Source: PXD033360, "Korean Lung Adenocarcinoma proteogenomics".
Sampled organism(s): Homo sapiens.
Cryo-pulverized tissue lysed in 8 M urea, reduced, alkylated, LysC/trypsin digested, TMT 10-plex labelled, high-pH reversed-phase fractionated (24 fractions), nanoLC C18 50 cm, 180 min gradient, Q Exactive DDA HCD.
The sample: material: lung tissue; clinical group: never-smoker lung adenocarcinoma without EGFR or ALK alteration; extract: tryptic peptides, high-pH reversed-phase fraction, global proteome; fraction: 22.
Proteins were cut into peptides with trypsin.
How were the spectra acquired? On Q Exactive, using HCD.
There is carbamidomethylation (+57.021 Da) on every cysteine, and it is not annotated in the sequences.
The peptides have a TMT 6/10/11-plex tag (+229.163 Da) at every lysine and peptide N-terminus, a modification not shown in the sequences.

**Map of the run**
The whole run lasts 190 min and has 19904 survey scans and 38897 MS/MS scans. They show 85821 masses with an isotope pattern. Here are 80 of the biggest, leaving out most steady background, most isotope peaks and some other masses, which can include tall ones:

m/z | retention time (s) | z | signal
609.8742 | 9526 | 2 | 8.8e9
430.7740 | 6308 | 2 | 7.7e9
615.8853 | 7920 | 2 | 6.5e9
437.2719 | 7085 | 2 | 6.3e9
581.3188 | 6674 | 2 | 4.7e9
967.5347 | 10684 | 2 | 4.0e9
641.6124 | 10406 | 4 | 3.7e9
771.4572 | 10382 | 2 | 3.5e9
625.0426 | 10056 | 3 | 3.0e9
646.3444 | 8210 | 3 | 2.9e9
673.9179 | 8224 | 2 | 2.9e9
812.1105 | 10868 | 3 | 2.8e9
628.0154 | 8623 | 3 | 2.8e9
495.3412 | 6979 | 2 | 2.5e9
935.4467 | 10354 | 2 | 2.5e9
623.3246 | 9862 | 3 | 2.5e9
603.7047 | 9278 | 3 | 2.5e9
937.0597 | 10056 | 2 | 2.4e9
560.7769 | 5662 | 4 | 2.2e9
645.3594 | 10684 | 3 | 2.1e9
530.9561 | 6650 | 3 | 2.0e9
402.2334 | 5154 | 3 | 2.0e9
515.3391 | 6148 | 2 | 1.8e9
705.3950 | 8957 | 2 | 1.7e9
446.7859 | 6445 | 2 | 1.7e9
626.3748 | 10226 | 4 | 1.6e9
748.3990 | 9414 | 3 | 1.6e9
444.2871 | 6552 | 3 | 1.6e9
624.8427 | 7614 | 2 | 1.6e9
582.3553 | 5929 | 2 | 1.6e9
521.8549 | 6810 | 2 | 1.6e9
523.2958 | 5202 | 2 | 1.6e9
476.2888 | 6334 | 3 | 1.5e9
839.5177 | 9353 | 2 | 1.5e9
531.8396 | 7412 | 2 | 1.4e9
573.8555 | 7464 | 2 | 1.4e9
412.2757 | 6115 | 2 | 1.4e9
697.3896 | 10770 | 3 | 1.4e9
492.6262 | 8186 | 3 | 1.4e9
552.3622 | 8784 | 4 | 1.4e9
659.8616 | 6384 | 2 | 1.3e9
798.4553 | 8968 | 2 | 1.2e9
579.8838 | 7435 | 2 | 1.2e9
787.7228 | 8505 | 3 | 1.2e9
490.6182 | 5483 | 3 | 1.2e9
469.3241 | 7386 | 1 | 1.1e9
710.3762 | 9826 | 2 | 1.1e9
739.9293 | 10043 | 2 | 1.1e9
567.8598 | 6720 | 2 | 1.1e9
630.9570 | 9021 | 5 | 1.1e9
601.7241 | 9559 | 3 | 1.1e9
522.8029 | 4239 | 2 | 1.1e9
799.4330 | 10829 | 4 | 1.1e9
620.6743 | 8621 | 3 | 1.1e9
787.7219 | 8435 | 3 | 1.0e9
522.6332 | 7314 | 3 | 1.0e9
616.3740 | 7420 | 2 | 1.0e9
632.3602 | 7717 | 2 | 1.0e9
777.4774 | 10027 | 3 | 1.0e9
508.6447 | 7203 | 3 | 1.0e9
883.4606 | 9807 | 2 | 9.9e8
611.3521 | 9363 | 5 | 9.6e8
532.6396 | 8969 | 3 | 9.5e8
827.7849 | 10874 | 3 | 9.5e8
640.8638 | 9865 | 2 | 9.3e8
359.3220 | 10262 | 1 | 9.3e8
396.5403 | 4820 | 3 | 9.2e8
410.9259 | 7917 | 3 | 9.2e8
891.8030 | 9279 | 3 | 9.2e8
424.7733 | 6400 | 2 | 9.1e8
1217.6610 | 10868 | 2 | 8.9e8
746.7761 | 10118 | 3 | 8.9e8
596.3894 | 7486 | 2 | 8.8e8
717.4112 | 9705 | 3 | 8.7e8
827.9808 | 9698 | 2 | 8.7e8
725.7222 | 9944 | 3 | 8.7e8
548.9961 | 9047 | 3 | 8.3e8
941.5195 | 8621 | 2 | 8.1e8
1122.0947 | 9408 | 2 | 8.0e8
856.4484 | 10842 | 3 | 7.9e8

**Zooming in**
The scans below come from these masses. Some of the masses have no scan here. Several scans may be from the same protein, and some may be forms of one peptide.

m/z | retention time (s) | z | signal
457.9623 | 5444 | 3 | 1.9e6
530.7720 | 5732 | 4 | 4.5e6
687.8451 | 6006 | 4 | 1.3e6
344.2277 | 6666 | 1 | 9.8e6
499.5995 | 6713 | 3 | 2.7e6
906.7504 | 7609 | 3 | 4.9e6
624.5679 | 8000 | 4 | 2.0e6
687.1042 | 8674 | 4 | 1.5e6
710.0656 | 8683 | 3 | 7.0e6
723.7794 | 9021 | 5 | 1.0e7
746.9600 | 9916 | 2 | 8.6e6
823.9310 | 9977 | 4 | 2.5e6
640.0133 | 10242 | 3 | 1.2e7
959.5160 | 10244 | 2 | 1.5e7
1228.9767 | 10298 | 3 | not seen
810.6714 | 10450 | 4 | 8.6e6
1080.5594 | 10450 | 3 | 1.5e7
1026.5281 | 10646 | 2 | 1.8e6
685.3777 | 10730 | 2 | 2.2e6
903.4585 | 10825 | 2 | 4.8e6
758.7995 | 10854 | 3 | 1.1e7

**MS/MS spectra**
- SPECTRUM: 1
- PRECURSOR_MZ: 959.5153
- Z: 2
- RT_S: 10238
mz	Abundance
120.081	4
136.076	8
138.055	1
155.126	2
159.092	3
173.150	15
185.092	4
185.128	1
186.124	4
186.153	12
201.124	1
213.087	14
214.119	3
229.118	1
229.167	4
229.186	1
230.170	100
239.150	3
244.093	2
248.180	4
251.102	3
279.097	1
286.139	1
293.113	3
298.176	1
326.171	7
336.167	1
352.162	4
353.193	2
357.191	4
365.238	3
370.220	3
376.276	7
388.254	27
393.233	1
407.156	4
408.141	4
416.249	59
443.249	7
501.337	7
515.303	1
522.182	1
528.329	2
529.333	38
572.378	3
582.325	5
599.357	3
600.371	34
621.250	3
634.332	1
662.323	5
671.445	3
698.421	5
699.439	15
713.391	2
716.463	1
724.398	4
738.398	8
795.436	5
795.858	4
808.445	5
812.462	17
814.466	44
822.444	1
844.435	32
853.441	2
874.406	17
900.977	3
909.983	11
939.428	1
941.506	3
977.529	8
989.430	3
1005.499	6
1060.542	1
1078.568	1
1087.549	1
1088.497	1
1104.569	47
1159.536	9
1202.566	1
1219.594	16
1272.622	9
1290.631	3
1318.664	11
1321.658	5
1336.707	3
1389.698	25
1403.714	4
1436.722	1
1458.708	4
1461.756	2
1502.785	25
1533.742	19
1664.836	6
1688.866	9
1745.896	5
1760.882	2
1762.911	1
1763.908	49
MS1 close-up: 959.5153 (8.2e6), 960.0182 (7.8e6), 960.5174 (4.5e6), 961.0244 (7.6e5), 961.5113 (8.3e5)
Assignments:
230.170: intact tag
416.249: b1+
1104.569: y9+
814.466: b5+
529.333: b2+
600.371: b3+
844.435: b12++
388.254: a1+
1389.698: y12+
1502.785: y13+
812.462: y7+
1219.594: y10+
699.439: b4+
213.087: int(PD)
1318.664: y11+
738.398: b10++
136.076: imm. Y
977.529: b6+
326.171: int(PDI)
501.337: a2+
443.249: y4+
795.436: y7-NH3+
582.325: y5-NH3+
698.421: y6+
408.141: int(DYE)
407.156: int(YEN)
186.124: int(NV-CO)
185.092: int(PD-CO)
293.113: int(YE)
599.357: y5+
941.506: y8+
370.220: int(NVR)
900.977: b13++
671.445: a4+
251.102: int(DY-CO)
572.378: a3+
159.092: imm. W
214.119: int(NV)
244.093: int(EN)
1087.549: y9-NH3+
286.139: int(AVD)
522.182: int(DYEN)
201.124: int(DI-CO)
279.097: int(DY)
1202.566: y10-NH3+
185.128: int(LA)
229.118: int(DI)
Peptide call: WLAVDYENVRPDIV
Conf.: 99%
Other candidates: none
From: Ornithine aminotransferase, mitochondrial (OAT, P04181)

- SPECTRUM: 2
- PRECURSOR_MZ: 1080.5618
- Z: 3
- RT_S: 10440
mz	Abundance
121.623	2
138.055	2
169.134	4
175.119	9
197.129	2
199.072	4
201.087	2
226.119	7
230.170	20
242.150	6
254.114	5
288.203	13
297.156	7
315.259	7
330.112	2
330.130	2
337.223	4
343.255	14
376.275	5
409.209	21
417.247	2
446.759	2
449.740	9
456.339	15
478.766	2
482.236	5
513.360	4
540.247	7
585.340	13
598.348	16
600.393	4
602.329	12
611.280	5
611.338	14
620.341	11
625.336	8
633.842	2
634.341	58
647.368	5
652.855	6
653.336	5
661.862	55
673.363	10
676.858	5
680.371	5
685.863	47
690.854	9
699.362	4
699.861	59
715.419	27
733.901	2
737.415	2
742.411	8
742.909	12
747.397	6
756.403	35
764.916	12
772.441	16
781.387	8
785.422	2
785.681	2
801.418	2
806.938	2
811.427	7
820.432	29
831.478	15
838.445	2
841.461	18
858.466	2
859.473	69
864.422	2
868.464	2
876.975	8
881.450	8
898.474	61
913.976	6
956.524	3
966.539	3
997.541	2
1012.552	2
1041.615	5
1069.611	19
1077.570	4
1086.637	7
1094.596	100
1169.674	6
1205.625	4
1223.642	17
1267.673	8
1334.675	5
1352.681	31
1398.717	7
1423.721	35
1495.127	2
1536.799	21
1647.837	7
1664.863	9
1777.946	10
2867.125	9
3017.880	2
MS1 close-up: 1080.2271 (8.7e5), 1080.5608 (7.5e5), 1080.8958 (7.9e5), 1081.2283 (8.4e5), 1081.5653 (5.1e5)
Assignments:
1094.596: y10+
859.473: b7+
898.474: y8+
1423.721: y13+
1352.681: y12+
715.419: b5+
1536.799: y14+
230.170: intact tag
1069.611: b9+
841.461: b7-H2O+
1223.642: y11+
772.441: b6+
456.339: b2+
831.478: a7+
343.255: b1+
288.203: y2+
602.329: y5+
673.363: y6+
1777.946: y16+
449.740: y8++
175.119: y1+
1664.863: y15+
1267.673: b11-CH4SO+
881.450: y8-NH3+
1398.717: b12-CH4SO+
297.156: int(PQA)
226.119: int(PQ)
1647.837: y15-NH3+
315.259: a1+
242.150: int(LQ)
611.280: int(PQAGQE)
482.236: int(PQAGQ)
1334.675: y12-H2O+
1041.615: a9+
1077.570: y10-NH3+
513.360: b3+
169.134: int(PV-CO)
1205.625: y11-H2O+
600.393: b4+
956.524: b8+
801.418: y7+
997.541: y9+
417.247: y3+
201.087: int(AE)
197.129: int(PV)
330.130: int(AEE)
Peptide call: LLGSDGSPLM(+15.99)DMLQLAEEPVPQAGQELR
Conf.: 55%
Other candidates: LLGSDGSPLMDM(+15.99)LQLAEEPVPQAGQELR (35%)
From: Nicotinate phosphoribosyltransferase (NAPRT, Q6XQN6)

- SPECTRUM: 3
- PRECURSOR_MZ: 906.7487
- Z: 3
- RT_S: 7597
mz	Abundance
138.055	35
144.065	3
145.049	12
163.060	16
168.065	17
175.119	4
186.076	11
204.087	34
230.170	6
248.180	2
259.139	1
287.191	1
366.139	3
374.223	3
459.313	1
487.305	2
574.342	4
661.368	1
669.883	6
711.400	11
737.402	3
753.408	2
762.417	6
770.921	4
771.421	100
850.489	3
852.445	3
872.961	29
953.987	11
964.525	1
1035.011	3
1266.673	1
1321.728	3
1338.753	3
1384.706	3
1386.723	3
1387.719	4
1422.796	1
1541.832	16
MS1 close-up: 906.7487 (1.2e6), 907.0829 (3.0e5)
Assignments:
771.421: Y1++
138.055: ox HexNAc fragment
204.087: ox HexNAc
872.961: Y2++
168.065: ox HexNAc-2H2O
1541.832: Y1+
186.076: ox HexNAc-H2O
953.987: Y3++
230.170: intact tag
669.883: Y0++
175.119: y1+
574.342: b4+
366.139: ox HexHexNAc
374.223: b2+
1035.011: Y4++
852.445: y7+
144.065: ox HexNAc fragment
850.489: b6+
737.402: b5+
1338.753: Y0+
487.305: b3+
964.525: b7+
287.191: b1+
259.139: y2-NH3+
459.313: a3+
Peptide call: GSLSYLN(+1378.48)VTR picked at isotope +1
Conf.: 90%
Other candidates: none
From: Cathepsin D (CTSD, P07339)

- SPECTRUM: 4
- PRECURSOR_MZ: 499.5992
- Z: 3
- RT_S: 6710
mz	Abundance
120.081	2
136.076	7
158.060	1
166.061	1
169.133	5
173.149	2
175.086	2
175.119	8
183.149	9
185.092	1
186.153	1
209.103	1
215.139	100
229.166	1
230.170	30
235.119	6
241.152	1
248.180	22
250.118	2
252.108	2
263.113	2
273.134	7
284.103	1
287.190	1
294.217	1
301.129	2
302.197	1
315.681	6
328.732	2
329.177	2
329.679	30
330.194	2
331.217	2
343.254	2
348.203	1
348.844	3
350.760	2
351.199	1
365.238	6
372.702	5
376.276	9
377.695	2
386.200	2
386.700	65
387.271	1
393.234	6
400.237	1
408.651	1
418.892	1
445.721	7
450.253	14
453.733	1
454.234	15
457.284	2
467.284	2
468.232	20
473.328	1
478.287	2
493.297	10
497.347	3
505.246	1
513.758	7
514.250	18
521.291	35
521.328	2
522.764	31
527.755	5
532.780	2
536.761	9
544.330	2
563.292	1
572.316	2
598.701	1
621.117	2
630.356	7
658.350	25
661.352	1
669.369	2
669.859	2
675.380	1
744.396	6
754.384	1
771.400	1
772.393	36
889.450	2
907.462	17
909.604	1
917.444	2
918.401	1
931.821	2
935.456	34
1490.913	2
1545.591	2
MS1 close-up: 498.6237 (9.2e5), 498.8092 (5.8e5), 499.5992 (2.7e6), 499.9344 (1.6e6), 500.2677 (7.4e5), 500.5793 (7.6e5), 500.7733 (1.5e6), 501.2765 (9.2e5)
Assignments:
215.139: y2+
386.700: b5++
772.393: b5+
521.291: b3+
935.456: b6+
230.170: intact tag
329.679: b4++
658.350: b4+
468.232: b6++
907.462: a6+
450.253: b2+
493.297: a3+
536.761: b7++
136.076: imm. Y
630.356: a4+
273.134: int(YH-CO)
235.119: int(HP)
393.234: b1+
365.238: a1+
744.396: a5+
527.755: b7-H2O++
917.444: b6-H2O+
301.129: int(YH)
252.108: int(HN)
377.695: b5-H2O++
348.203: int(HPL)
754.384: b5-H2O+
209.103: int(AH)
Peptide call: YGAHNYHPLPV
Conf.: 99%
Other candidates: none
From: Ornithine aminotransferase, mitochondrial (OAT, P04181)

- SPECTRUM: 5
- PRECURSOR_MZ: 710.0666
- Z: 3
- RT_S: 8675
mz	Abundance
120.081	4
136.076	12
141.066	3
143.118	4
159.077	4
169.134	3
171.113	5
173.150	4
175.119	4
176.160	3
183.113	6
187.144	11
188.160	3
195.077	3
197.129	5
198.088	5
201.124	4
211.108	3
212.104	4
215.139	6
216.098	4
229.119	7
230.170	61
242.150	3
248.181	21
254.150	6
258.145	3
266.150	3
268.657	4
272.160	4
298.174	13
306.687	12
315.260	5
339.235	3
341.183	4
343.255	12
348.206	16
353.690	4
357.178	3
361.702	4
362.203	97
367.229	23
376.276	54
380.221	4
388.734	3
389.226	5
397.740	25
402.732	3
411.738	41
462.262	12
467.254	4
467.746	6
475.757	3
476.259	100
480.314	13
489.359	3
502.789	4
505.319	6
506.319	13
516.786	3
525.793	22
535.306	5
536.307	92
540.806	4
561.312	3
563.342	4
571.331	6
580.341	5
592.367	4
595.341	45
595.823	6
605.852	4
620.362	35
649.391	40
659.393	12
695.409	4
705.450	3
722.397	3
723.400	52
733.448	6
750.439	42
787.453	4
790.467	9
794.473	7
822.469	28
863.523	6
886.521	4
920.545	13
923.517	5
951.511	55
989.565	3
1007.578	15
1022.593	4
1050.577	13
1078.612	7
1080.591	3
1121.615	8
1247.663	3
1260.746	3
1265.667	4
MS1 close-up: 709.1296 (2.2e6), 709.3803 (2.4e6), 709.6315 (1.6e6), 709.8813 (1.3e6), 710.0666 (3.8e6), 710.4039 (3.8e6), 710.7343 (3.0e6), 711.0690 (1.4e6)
Assignments:
476.259: b6++
362.203: b4++
536.307: y2+
230.170: intact tag
951.511: b6+
376.276: y1+
723.400: b4+
595.341: b3+
750.439: y4+
411.738: b5++
649.391: y3+
822.469: b5+
367.229: b1+
525.793: b7++
1007.578: y7+
1050.577: b7+
480.314: b2+
298.174: b3++
920.545: y6+
187.144: int(LT-CO)
1121.615: b8+
794.473: a5+
1078.612: y8+
229.119: int(LD)
467.746: b6-NH3++
254.150: int(GLT-H2O)
863.523: y5+
215.139: int(LT)
595.823: b9-H2O++
198.088: int(ASG-H2O)
923.517: a6+
171.113: int(VA)
580.341: y9-H2O++
197.129: int(LT-H2O)
353.690: b4-NH3++
201.124: int(LD-CO)
159.077: int(AS)
695.409: a4+
467.254: b6-H2O++
272.160: int(GLT)
1265.667: b10+
268.657: y2++
216.098: int(ASG)
143.118: int(VA-CO)
516.786: b7-H2O++
339.235: a1+
357.178: int(LDQ)
561.312: b8++
1247.663: b10-H2O+
989.565: y7-H2O+
141.066: int(AS-H2O)
258.145: int(VAS)
402.732: b5-H2O++
Peptide call: HLDQVEVASGLTLCK
Conf.: 99%
Other candidates: none
From: Cathepsin D (CTSD, P07339)

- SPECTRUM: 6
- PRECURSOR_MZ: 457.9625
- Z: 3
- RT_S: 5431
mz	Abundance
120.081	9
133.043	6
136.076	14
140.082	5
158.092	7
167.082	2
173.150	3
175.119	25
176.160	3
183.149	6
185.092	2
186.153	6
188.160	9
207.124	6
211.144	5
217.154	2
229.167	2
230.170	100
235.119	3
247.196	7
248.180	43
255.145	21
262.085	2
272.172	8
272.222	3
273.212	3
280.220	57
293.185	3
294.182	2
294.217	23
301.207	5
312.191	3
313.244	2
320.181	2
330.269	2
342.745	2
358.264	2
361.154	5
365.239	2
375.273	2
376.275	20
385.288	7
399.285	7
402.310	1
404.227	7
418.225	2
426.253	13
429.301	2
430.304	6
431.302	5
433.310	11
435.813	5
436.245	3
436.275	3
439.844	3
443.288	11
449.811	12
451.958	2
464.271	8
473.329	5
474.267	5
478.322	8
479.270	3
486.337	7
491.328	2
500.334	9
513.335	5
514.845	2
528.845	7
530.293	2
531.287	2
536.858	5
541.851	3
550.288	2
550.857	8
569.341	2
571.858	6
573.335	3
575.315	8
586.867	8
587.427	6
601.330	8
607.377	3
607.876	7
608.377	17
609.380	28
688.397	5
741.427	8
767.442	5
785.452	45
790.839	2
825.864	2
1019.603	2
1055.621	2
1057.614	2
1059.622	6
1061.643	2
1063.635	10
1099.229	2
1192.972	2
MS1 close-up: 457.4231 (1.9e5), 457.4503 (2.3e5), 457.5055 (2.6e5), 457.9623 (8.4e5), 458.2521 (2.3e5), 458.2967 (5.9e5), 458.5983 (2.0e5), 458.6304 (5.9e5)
Assignments:
230.170: intact tag
785.452: y7+
175.119: y1+
294.217: b1++
255.145: y2-NH3+
449.811: b4++
500.334: b5++
272.172: y2+
550.857: b6++
575.315: y5+
158.092: y1-NH3+
399.285: b3++
587.427: b1+
688.397: y6+
767.442: y7-H2O+
474.267: y4+
312.191: int(PLT)
541.851: b6-H2O++
491.328: b5-H2O++
451.958: prec-H2O+++
294.182: int(PLT-H2O)
342.745: b2++
Peptide call: KPLTTTPR
Conf.: 99%
Other candidates: none
From: Ribosomal RNA processing protein 1 homolog B (RRP1B, Q14684)

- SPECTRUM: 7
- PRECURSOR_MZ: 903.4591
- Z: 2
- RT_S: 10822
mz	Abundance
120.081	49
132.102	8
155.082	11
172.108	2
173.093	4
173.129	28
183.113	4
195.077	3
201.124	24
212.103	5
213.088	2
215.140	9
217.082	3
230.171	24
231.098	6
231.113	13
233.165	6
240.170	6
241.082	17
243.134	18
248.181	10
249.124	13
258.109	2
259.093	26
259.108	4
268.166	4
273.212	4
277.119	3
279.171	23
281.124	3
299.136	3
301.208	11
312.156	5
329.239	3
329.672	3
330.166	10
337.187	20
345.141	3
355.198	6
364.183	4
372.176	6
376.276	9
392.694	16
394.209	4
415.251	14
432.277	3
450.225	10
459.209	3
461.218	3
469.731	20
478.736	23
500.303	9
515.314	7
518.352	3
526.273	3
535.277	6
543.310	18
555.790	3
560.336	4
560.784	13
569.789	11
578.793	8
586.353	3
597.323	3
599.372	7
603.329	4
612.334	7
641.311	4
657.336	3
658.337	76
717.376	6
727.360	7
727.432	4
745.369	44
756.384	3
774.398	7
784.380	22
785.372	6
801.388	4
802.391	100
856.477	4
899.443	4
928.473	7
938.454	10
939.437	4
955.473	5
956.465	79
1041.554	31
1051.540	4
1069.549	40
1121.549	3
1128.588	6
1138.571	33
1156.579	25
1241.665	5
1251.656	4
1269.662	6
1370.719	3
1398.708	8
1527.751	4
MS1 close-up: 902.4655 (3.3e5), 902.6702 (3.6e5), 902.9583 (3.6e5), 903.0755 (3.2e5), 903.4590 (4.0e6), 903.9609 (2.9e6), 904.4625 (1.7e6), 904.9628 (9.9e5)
Assignments:
802.391: b6+
956.465: b8+
658.337: b4+
120.081: imm. F
745.369: b5+
1069.549: b9+
1138.571: b10-H2O+
1041.554: a9+
173.129: int(LS-CO)
259.093: int(EE)
1156.579: b10+
201.124: int(LS)
230.171: intact tag
279.171: y2+
784.380: b6-H2O+
243.134: int(LE)
543.310: b3+
241.082: int(EE-H2O)
415.251: b2+
249.124: int(EF-CO)
155.082: int(GP)
301.208: b1+
330.166: int(SLE)
938.454: b8-H2O+
215.140: int(LE-CO)
132.102: y1+
1398.708: b12+
928.473: a8+
515.314: a3+
774.398: a6+
727.360: b5-H2O+
231.098: int(EE-CO)
355.198: int(PGLS)
717.376: a5+
372.176: int(LEE)
1128.588: a10+
1269.662: b11+
212.103: int(GPG)
312.156: int(SLE-H2O)
1241.665: a11+
273.212: a1+
1527.751: b13+
183.113: int(LS-H2O)
1251.656: b11-H2O+
939.437: b8-NH3+
259.108: int(EF-H2O)
268.166: int(PGL)
899.443: b7+
641.311: b4-NH3+
1051.540: b9-H2O+
277.119: int(EF)
459.209: int(SLEE)
597.323: int(PGLSLE)
1370.719: a12+
299.136: int(SGPG)
Peptide call: ANQDSGPGLSLEEFI
Conf.: 99%
Other candidates: none
From: Reticulocalbin-2 (RCN2, Q14257)

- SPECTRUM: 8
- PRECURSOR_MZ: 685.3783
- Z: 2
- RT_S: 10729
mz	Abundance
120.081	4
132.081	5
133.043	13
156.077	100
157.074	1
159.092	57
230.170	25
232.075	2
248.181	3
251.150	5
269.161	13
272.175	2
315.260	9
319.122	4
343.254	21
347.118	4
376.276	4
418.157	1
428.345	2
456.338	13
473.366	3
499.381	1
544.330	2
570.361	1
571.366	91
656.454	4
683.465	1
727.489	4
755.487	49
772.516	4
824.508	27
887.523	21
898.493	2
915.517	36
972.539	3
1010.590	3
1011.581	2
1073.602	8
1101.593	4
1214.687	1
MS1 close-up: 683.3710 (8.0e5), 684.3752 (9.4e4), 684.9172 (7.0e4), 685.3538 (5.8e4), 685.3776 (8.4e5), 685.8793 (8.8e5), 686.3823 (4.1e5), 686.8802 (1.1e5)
Assignments:
156.077: y1+
571.366: b3+
159.092: imm. W
755.487: b5+
915.517: b6+
230.170: intact tag
343.254: b1+
887.523: a6+
269.161: y2+
456.338: b2+
133.043: imm. C(cam)
315.260: a1+
1073.602: a7+
251.150: y2-H2O+
319.122: int(CW-CO)
1101.593: b7+
347.118: int(CW)
727.489: a5+
428.345: a2+
232.075: int(AC)
418.157: int(ACW)
1214.687: b8+
Peptide call: LLDIACWIH
Conf.: 99%
Other candidates: none
From: Cathepsin D (CTSD, P07339)

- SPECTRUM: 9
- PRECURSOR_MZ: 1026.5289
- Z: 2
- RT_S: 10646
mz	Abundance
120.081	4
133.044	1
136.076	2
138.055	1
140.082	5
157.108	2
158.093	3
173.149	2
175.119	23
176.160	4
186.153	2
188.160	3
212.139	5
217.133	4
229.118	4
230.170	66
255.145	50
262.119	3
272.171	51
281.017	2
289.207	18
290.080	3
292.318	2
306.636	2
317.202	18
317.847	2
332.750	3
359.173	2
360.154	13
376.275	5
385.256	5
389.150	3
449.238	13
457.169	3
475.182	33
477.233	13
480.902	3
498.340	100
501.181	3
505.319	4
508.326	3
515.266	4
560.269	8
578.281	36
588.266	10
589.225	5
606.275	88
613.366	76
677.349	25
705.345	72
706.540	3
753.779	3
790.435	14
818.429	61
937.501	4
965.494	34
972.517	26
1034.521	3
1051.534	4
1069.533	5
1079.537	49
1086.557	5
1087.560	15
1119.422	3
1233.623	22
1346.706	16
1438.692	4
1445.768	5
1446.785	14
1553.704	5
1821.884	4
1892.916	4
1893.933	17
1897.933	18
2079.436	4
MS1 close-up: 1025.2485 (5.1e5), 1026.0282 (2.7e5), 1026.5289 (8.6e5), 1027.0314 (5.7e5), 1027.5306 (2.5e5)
Assignments:
498.340: y4+
606.275: b3+
613.366: y5+
705.345: b4+
230.170: intact tag
818.429: b5+
272.171: y2+
255.145: y2-NH3+
1079.537: b7+
578.281: a3+
965.494: b6+
475.182: int(PFDD)
972.517: y8+
677.349: a4+
175.119: y1+
1233.623: y10+
289.207: a1+
317.202: b1+
1346.706: y11+
1087.560: y9+ isotope
790.435: a5+
449.238: a2+
360.154: int(PFD)
477.233: b2+
588.266: b3-H2O+
1445.768: y12+
1553.704: b11+
1086.557: y9+
385.256: y3+
1069.533: y9-NH3+
937.501: a6+
120.081: imm. F
229.118: int(EV)
1438.692: b10+
262.119: int(FN)
158.093: y1-NH3+
389.150: int(CEV)
290.080: int(CE)
359.173: int(FNP)
157.108: y1-H2O+
133.044: imm. C(cam)
Peptide call: SCEVLFNPFDDIIPR picked at isotope +1
Conf.: 99%
Other candidates: none
From: Spliceosome-associated protein CWC27 homolog (CWC27, Q6UX04)

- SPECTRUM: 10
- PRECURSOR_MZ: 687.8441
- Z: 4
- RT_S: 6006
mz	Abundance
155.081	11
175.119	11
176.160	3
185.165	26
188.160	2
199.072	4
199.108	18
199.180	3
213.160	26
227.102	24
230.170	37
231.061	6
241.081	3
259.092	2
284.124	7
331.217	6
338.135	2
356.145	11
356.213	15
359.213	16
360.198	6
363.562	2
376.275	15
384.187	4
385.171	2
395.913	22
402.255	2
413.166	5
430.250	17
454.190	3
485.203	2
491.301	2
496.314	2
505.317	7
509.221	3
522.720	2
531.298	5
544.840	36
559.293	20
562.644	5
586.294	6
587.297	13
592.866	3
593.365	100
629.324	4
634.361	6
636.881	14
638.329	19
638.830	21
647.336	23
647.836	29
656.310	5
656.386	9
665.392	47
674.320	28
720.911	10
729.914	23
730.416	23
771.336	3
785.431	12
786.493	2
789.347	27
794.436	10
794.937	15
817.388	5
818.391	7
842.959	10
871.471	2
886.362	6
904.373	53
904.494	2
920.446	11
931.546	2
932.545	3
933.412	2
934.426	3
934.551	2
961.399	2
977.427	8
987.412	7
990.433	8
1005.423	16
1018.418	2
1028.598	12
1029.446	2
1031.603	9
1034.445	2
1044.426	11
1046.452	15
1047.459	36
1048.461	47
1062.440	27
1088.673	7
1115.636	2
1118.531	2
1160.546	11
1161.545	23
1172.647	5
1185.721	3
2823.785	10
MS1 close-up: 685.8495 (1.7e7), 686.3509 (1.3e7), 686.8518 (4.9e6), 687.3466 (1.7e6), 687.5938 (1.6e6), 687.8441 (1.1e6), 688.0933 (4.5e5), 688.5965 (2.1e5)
Assignments:
593.365: y6++
904.373: b6+
665.392: y8++
230.170: intact tag
544.840: y5++
674.320: b4+
789.347: b5+
1062.440: b8+
227.102: int(PE)
730.416: y9++ isotope
729.914: y9++
395.913: y6+++
559.293: b3+
199.108: int(PE-CO)
430.250: b2+
1005.423: b7+
359.213: b1+
794.937: y10++ isotope
376.275: y1+
636.881: y7++
785.431: y10-H2O++
356.145: int(PEE)
1044.426: b8-H2O+
155.081: int(GP)
720.911: y9-H2O++
842.959: y11++
794.436: y10++
656.386: y8-H2O++
977.427: a7+
1088.673: y5+
505.317: y2+
987.412: b7-H2O+
284.124: int(GPE)
634.361: y3+
886.362: b6-H2O+
231.061: int(DD)
413.166: int(GPEE)
531.298: a3+
656.310: b4-H2O+
1185.721: y6+
771.336: b5-H2O+
241.081: int(EE-H2O)
259.092: int(EE)
871.471: y12++
338.135: int(PEE-H2O)
385.171: int(TGPE)
402.255: a2+
363.562: y5+++
496.314: y4++
1034.445: a8+
Peptide call: EAEDDDTGPEEGSPPKEEK picked at isotope +2
Conf.: 99%
Other candidates: none
From: Trans-Golgi network integral membrane protein 2 (TGOLN2, O43493)

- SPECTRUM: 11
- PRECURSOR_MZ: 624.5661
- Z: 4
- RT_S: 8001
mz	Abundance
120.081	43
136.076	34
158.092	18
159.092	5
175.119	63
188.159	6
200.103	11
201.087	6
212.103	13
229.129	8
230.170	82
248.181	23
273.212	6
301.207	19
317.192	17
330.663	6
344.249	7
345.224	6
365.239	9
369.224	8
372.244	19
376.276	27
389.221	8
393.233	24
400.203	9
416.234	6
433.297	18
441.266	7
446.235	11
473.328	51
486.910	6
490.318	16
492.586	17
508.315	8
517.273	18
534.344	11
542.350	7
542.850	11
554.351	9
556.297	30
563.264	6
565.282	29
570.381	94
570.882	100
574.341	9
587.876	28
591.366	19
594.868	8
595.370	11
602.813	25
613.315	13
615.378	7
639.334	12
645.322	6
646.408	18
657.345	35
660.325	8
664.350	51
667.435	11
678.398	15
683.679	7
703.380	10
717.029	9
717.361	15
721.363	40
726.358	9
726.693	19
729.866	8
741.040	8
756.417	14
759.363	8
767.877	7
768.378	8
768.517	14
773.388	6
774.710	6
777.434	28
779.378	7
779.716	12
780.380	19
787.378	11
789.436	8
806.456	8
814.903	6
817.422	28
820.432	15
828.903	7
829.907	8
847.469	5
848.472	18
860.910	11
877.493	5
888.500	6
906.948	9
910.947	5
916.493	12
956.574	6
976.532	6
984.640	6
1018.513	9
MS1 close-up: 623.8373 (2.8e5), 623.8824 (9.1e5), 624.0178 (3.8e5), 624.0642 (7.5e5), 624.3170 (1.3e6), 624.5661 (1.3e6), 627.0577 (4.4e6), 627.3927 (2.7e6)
Assignments:
230.170: intact tag
175.119: y1+
120.081: imm. F
721.363: y7+
657.345: b3+
136.076: imm. Y
556.297: b2+
602.813: y11++
393.233: b1+
726.693: b16+++ isotope
517.273: y5+
158.092: y1-NH3+
492.586: y13+++
317.192: y3+
820.432: y8+
756.417: b4+
639.334: b3-H2O+
446.235: y4+
787.378: y14-NH3++
860.910: y15-NH3++
1018.513: b6+
365.239: a1+
726.358: b16+++
906.948: b13-NH3++
759.363: b10++
729.866: y13-NH3++
660.325: y12++
229.129: y2-NH3+
828.903: b11-NH3++
645.322: b8++
976.532: y9+
Peptide call: YYTVFDRDNNRVGFAEAAR picked at isotope +2
Conf.: 99%
Other candidates: none
From: Cathepsin D (CTSD, P07339)

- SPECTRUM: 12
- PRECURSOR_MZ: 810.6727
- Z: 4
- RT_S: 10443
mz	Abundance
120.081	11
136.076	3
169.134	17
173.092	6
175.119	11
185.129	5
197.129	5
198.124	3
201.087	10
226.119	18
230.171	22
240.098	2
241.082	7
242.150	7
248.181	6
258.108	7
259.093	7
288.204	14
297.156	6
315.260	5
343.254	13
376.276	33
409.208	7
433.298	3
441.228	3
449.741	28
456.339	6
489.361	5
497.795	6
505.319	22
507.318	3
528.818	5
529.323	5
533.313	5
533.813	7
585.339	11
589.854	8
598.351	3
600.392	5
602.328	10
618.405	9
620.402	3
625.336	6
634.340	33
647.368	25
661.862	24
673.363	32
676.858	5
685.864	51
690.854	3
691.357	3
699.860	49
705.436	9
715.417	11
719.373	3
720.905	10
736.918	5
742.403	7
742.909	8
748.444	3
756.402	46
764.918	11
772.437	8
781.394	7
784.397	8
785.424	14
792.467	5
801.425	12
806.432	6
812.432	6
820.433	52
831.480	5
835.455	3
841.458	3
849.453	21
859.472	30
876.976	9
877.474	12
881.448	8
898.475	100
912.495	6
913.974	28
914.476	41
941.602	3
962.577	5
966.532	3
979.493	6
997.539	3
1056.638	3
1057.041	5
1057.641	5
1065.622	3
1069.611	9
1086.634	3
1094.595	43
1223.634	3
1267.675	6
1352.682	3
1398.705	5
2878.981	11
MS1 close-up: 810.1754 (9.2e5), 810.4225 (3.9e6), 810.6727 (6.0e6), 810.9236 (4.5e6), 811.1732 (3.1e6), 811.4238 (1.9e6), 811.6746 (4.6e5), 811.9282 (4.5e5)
Assignments:
898.475: y8+
1094.595: y10+
673.363: y6+
859.472: b7+
449.741: y8++
230.171: intact tag
288.204: y2+
343.254: b1+
801.425: y7+
715.417: b5+
175.119: y1+
602.328: y5+
1069.611: b9+
784.397: y7-NH3+
881.448: y8-NH3+
772.437: b6+
456.339: b2+
297.156: int(PQA)
1267.675: b11-CH4SO+
831.480: a7+
315.260: a1+
600.392: b4+
841.458: b7-H2O+
441.228: y8-NH3++
1223.634: y11+
1352.682: y12+
997.539: y9+
Peptide call: LLGSDGSPLM(+15.99)DMLQLAEEPVPQAGQELR
Conf.: 45%
Other candidates: LLGSDGSPLMDM(+15.99)LQLAEEPVPQAGQELR (45%)
From: Nicotinate phosphoribosyltransferase (NAPRT, Q6XQN6)

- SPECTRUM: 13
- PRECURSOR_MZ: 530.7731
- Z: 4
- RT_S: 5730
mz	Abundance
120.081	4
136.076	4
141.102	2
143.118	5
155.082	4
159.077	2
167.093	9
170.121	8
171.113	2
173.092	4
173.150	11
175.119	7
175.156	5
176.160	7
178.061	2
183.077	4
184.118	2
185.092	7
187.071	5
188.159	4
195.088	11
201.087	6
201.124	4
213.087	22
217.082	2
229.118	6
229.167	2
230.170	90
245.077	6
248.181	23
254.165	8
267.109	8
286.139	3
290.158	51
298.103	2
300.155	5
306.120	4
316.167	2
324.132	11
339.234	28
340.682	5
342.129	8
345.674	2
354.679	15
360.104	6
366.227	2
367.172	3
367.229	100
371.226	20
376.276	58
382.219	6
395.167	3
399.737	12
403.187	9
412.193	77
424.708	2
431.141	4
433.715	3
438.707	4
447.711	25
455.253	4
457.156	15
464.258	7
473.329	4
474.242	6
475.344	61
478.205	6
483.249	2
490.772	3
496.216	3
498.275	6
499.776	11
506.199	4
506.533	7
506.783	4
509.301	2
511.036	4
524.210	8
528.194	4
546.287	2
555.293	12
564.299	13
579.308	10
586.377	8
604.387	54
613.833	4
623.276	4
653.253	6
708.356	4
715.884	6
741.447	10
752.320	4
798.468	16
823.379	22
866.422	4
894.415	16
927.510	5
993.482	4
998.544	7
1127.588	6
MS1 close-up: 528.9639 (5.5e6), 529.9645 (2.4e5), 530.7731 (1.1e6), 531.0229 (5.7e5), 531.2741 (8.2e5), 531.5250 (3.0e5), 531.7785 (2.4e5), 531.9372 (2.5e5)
Assignments:
367.229: b1+
230.170: intact tag
412.193: b5++
475.344: y2+
376.276: y1+
604.387: y3+
290.158: b3++
339.234: a1+
447.711: b6++
213.087: int(PD)
823.379: b5+
371.226: y4++
798.468: y5+
894.415: b6+
354.679: b4++
457.156: int(PDED)
564.299: y8++
399.737: y5++
555.293: y8-H2O++
499.776: y7++
324.132: int(EGH)
195.088: int(GH)
741.447: y4+
579.308: b3+
403.187: b5-H2O++
167.093: int(GH-CO)
267.109: int(HE)
586.377: y3-H2O+
342.129: int(PDE)
185.092: int(PD-CO)
464.258: y6++
998.544: y7+
201.087: int(EA)
360.104: int(DED)
245.077: int(DE)
229.118: int(VE)
1127.588: y8+
187.071: int(DA)
300.155: int(AVE)
143.118: int(AV-CO)
927.510: y6+
455.253: y6-H2O++
173.092: int(EA-CO)
201.124: int(VE-CO)
528.194: int(PDEDA)
438.707: b6-H2O++
183.077: int(EA-H2O)
613.833: y9++
866.422: a6+
708.356: b4+
993.482: b7+
431.141: int(DEDA)
306.120: int(EGH-H2O)
490.772: y7-H2O++
286.139: int(DAV)
395.167: int(AEGH)
159.077: int(DA-CO)
184.118: b1++
345.674: b4-H2O++
171.113: int(AV)
217.082: int(DE-CO)
Peptide call: HPDEDAVEAEGHEVK
Conf.: 99%
Other candidates: none
From: Serine/threonine-protein phosphatase 4 regulatory subunit 2 (PPP4R2, Q9NY27)

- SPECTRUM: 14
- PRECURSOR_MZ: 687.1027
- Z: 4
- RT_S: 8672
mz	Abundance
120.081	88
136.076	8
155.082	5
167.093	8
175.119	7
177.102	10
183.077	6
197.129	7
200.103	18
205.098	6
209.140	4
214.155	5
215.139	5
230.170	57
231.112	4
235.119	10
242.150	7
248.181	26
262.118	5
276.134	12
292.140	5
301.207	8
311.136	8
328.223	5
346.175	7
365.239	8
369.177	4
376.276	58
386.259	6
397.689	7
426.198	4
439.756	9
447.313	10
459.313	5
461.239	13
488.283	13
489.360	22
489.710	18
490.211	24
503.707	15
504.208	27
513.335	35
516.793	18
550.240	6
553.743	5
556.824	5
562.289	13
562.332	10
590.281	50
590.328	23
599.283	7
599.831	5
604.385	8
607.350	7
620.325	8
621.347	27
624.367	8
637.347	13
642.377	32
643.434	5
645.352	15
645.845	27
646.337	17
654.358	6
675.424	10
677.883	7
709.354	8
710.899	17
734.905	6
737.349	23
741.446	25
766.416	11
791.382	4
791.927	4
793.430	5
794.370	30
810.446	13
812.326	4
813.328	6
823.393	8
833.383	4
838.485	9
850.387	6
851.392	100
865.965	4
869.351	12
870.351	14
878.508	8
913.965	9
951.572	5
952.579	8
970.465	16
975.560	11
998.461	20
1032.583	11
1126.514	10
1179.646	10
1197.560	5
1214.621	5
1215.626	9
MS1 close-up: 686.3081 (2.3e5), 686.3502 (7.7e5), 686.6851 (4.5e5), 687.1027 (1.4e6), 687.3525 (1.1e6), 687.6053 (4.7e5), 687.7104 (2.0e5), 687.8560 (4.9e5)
Assignments:
851.392: b6+
120.081: imm. F
376.276: y1+
230.170: intact tag
590.281: b3+
513.335: y2+
642.377: y3+
794.370: b5+
645.845: y9-NH3++
741.446: y4+
590.328: y8++
737.349: b4+
998.461: b7+
516.793: y7++
200.103: int(QA)
710.899: y10++
970.465: a7+
645.352: y9-H2O++
562.289: a3+
488.283: y6++
461.239: b2+
810.446: y12++
276.134: int(FQ)
1032.583: y7+
766.416: y11-NH3++
975.560: y6+
177.102: int(FG-CO)
235.119: int(PH)
1179.646: y8+
1126.514: b8+
439.756: y5++
301.207: b1+
823.393: a6+
709.354: a4+
878.508: y5+
624.367: y3-H2O+
242.150: int(QI)
205.098: int(FG)
654.358: y9++
292.140: int(GPH)
1197.560: b9+
262.118: int(FGG)
214.155: int(QI-CO)
155.082: int(GP)
865.965: y13-NH3++
833.383: b6-H2O+
Peptide call: ACEFGGFQAQIQFGPHVEHK
Conf.: 99%
Other candidates: none
From: Talin-2 (TLN2, Q9Y4G6)

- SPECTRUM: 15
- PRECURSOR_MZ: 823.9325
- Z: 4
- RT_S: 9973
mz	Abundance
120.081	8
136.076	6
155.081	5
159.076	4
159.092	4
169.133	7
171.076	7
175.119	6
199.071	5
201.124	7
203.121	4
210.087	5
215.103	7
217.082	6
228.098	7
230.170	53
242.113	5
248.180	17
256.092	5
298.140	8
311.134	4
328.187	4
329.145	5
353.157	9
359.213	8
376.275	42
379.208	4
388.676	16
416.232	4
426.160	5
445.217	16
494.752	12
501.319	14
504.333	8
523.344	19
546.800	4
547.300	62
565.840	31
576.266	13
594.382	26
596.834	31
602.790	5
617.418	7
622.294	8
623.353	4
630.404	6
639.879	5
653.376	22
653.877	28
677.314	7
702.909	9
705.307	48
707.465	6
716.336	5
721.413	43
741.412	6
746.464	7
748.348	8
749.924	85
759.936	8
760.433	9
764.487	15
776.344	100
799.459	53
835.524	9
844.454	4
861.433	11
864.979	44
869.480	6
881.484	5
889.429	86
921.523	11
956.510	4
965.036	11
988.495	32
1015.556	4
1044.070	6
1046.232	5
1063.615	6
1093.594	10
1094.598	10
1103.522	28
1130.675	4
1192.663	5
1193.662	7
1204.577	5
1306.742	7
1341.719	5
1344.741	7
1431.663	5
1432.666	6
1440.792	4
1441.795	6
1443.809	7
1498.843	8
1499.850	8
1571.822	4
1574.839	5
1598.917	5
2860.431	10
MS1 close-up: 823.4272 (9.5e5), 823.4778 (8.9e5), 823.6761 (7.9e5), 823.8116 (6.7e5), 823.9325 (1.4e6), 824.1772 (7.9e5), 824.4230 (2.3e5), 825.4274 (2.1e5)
Assignments:
776.344: b5+
889.429: b6+
749.924: y11++
799.459: y12++
230.170: intact tag
705.307: b4+
864.979: y13++
721.413: y10++
376.275: y1+
988.495: b7+
565.840: y7++
1103.522: b8+
501.319: y6++
576.266: b3+
921.523: y14++
965.036: y15++
861.433: a6+
1094.598: y18++
748.348: a5+
504.333: y2+
359.213: b1+
1499.850: y11+ isotope
1498.843: y11+
677.314: a4+
746.464: y4+
617.418: y3+
215.103: int(VD)
201.124: int(SL)
217.082: int(DT)
1044.070: y17++
741.412: y11-NH3++
1432.666: b12-H2O+ isotope
199.071: int(DT-H2O)
1204.577: b9+
1431.663: b12-H2O+
155.081: int(GP)
623.353: y8++
1015.556: y16++
328.187: int(IVD)
1130.675: y7+
416.232: b2+
159.076: int(TG)
Peptide call: EGCEAIVDTGTSLMVGPVDEVRELQK picked at isotope +2
Conf.: 99%
Other candidates: none
From: Cathepsin D (CTSD, P07339)

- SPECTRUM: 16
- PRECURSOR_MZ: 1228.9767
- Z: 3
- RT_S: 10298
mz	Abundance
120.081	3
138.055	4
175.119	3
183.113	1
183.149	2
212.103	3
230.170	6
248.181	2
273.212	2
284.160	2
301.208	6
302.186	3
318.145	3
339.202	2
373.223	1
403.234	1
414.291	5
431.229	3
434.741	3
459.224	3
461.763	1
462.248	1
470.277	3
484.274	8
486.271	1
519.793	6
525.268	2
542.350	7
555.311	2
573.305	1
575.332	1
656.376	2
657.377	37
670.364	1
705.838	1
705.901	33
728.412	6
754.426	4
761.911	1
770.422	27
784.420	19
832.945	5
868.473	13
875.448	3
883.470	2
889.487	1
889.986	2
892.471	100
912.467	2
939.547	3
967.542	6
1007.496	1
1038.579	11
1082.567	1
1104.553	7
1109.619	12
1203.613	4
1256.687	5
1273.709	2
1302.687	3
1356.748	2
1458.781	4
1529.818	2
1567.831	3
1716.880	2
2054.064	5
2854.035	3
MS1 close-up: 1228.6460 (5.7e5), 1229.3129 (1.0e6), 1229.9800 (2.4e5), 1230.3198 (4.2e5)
Assignments:
892.471: y8+
657.377: b4+
868.473: b6+
1109.619: b9+
1038.579: b8+
542.350: b3+
1104.553: y10+
301.208: b1+
967.542: b7+
230.170: intact tag
2054.064: y20+
414.291: b2+
1256.687: b10+
1458.781: y14+
754.426: b5+
1203.613: y11+
175.119: y1+
212.103: int(PN)
431.229: int(PGYL)
875.448: y8-NH3+
318.145: int(PGY)
939.547: a7+
1302.687: y12+
1567.831: b13-CH4SO+
120.081: imm. F
339.202: int(PIQ)
1529.818: y15+
273.212: a1+
525.268: int(PIQGE)
462.248: y4+
575.332: y5+
1007.496: y9+
Peptide call: ALQDPNVAAFM(+15.99)VEPIQGEAGVVVPDPGYLMGVR
Conf.: 90%
Other candidates: none
From: Ornithine aminotransferase, mitochondrial (OAT, P04181)

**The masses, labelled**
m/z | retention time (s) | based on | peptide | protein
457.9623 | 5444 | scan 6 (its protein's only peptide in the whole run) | KPLTTTPR | RRP1B (rests on one peptide)
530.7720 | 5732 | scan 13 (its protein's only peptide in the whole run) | HPDEDAVEAEGHEVK | PPP4R2 (rests on one peptide)
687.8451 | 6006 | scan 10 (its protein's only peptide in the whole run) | EAEDDDTGPEEGSPPKEEK picked at isotope +2 | TGOLN2 (rests on one peptide)
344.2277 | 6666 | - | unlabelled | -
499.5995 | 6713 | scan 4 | YGAHNYHPLPV | OAT
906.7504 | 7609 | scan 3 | GSLSYLN(+1378.48)VTR picked at isotope +1 | CTSD
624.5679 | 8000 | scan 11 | YYTVFDRDNNRVGFAEAAR picked at isotope +2 | CTSD
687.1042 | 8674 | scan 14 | ACEFGGFQAQIQFGPHVEHK | TLN2
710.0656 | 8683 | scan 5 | HLDQVEVASGLTLCK | CTSD
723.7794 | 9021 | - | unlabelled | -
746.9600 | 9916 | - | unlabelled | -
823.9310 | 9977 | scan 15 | EGCEAIVDTGTSLMVGPVDEVRELQK picked at isotope +2 | CTSD
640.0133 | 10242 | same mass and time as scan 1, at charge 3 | WLAVDYENVRPDIV | OAT
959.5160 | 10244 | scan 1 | WLAVDYENVRPDIV | OAT
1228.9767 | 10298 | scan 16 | ALQDPNVAAFM(+15.99)VEPIQGEAGVVVPDPGYLMGVR | OAT
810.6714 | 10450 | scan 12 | LLGSDGSPLM(+15.99)DMLQLAEEPVPQAGQELR (site uncertain) | NAPRT
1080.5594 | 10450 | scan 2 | LLGSDGSPLM(+15.99)DMLQLAEEPVPQAGQELR (site uncertain) | NAPRT
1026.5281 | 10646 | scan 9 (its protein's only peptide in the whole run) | SCEVLFNPFDDIIPR picked at isotope +1 | CWC27 (rests on one peptide)
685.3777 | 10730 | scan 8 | LLDIACWIH | CTSD
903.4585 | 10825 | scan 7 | ANQDSGPGLSLEEFI | RCN2
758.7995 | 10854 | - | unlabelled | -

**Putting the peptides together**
- Scans 1, 4 and 16: 3 peptides of Ornithine aminotransferase, mitochondrial (OAT, P04181). These scans cover residues 50-60, 218-250 and 275-288 of its 439 residues.
- Scans 3, 5, 8, 11 and 15: 5 peptides of Cathepsin D (CTSD, P07339). These scans cover residues 112-120, 257-266, 273-313 and 393-411 of its 412 residues.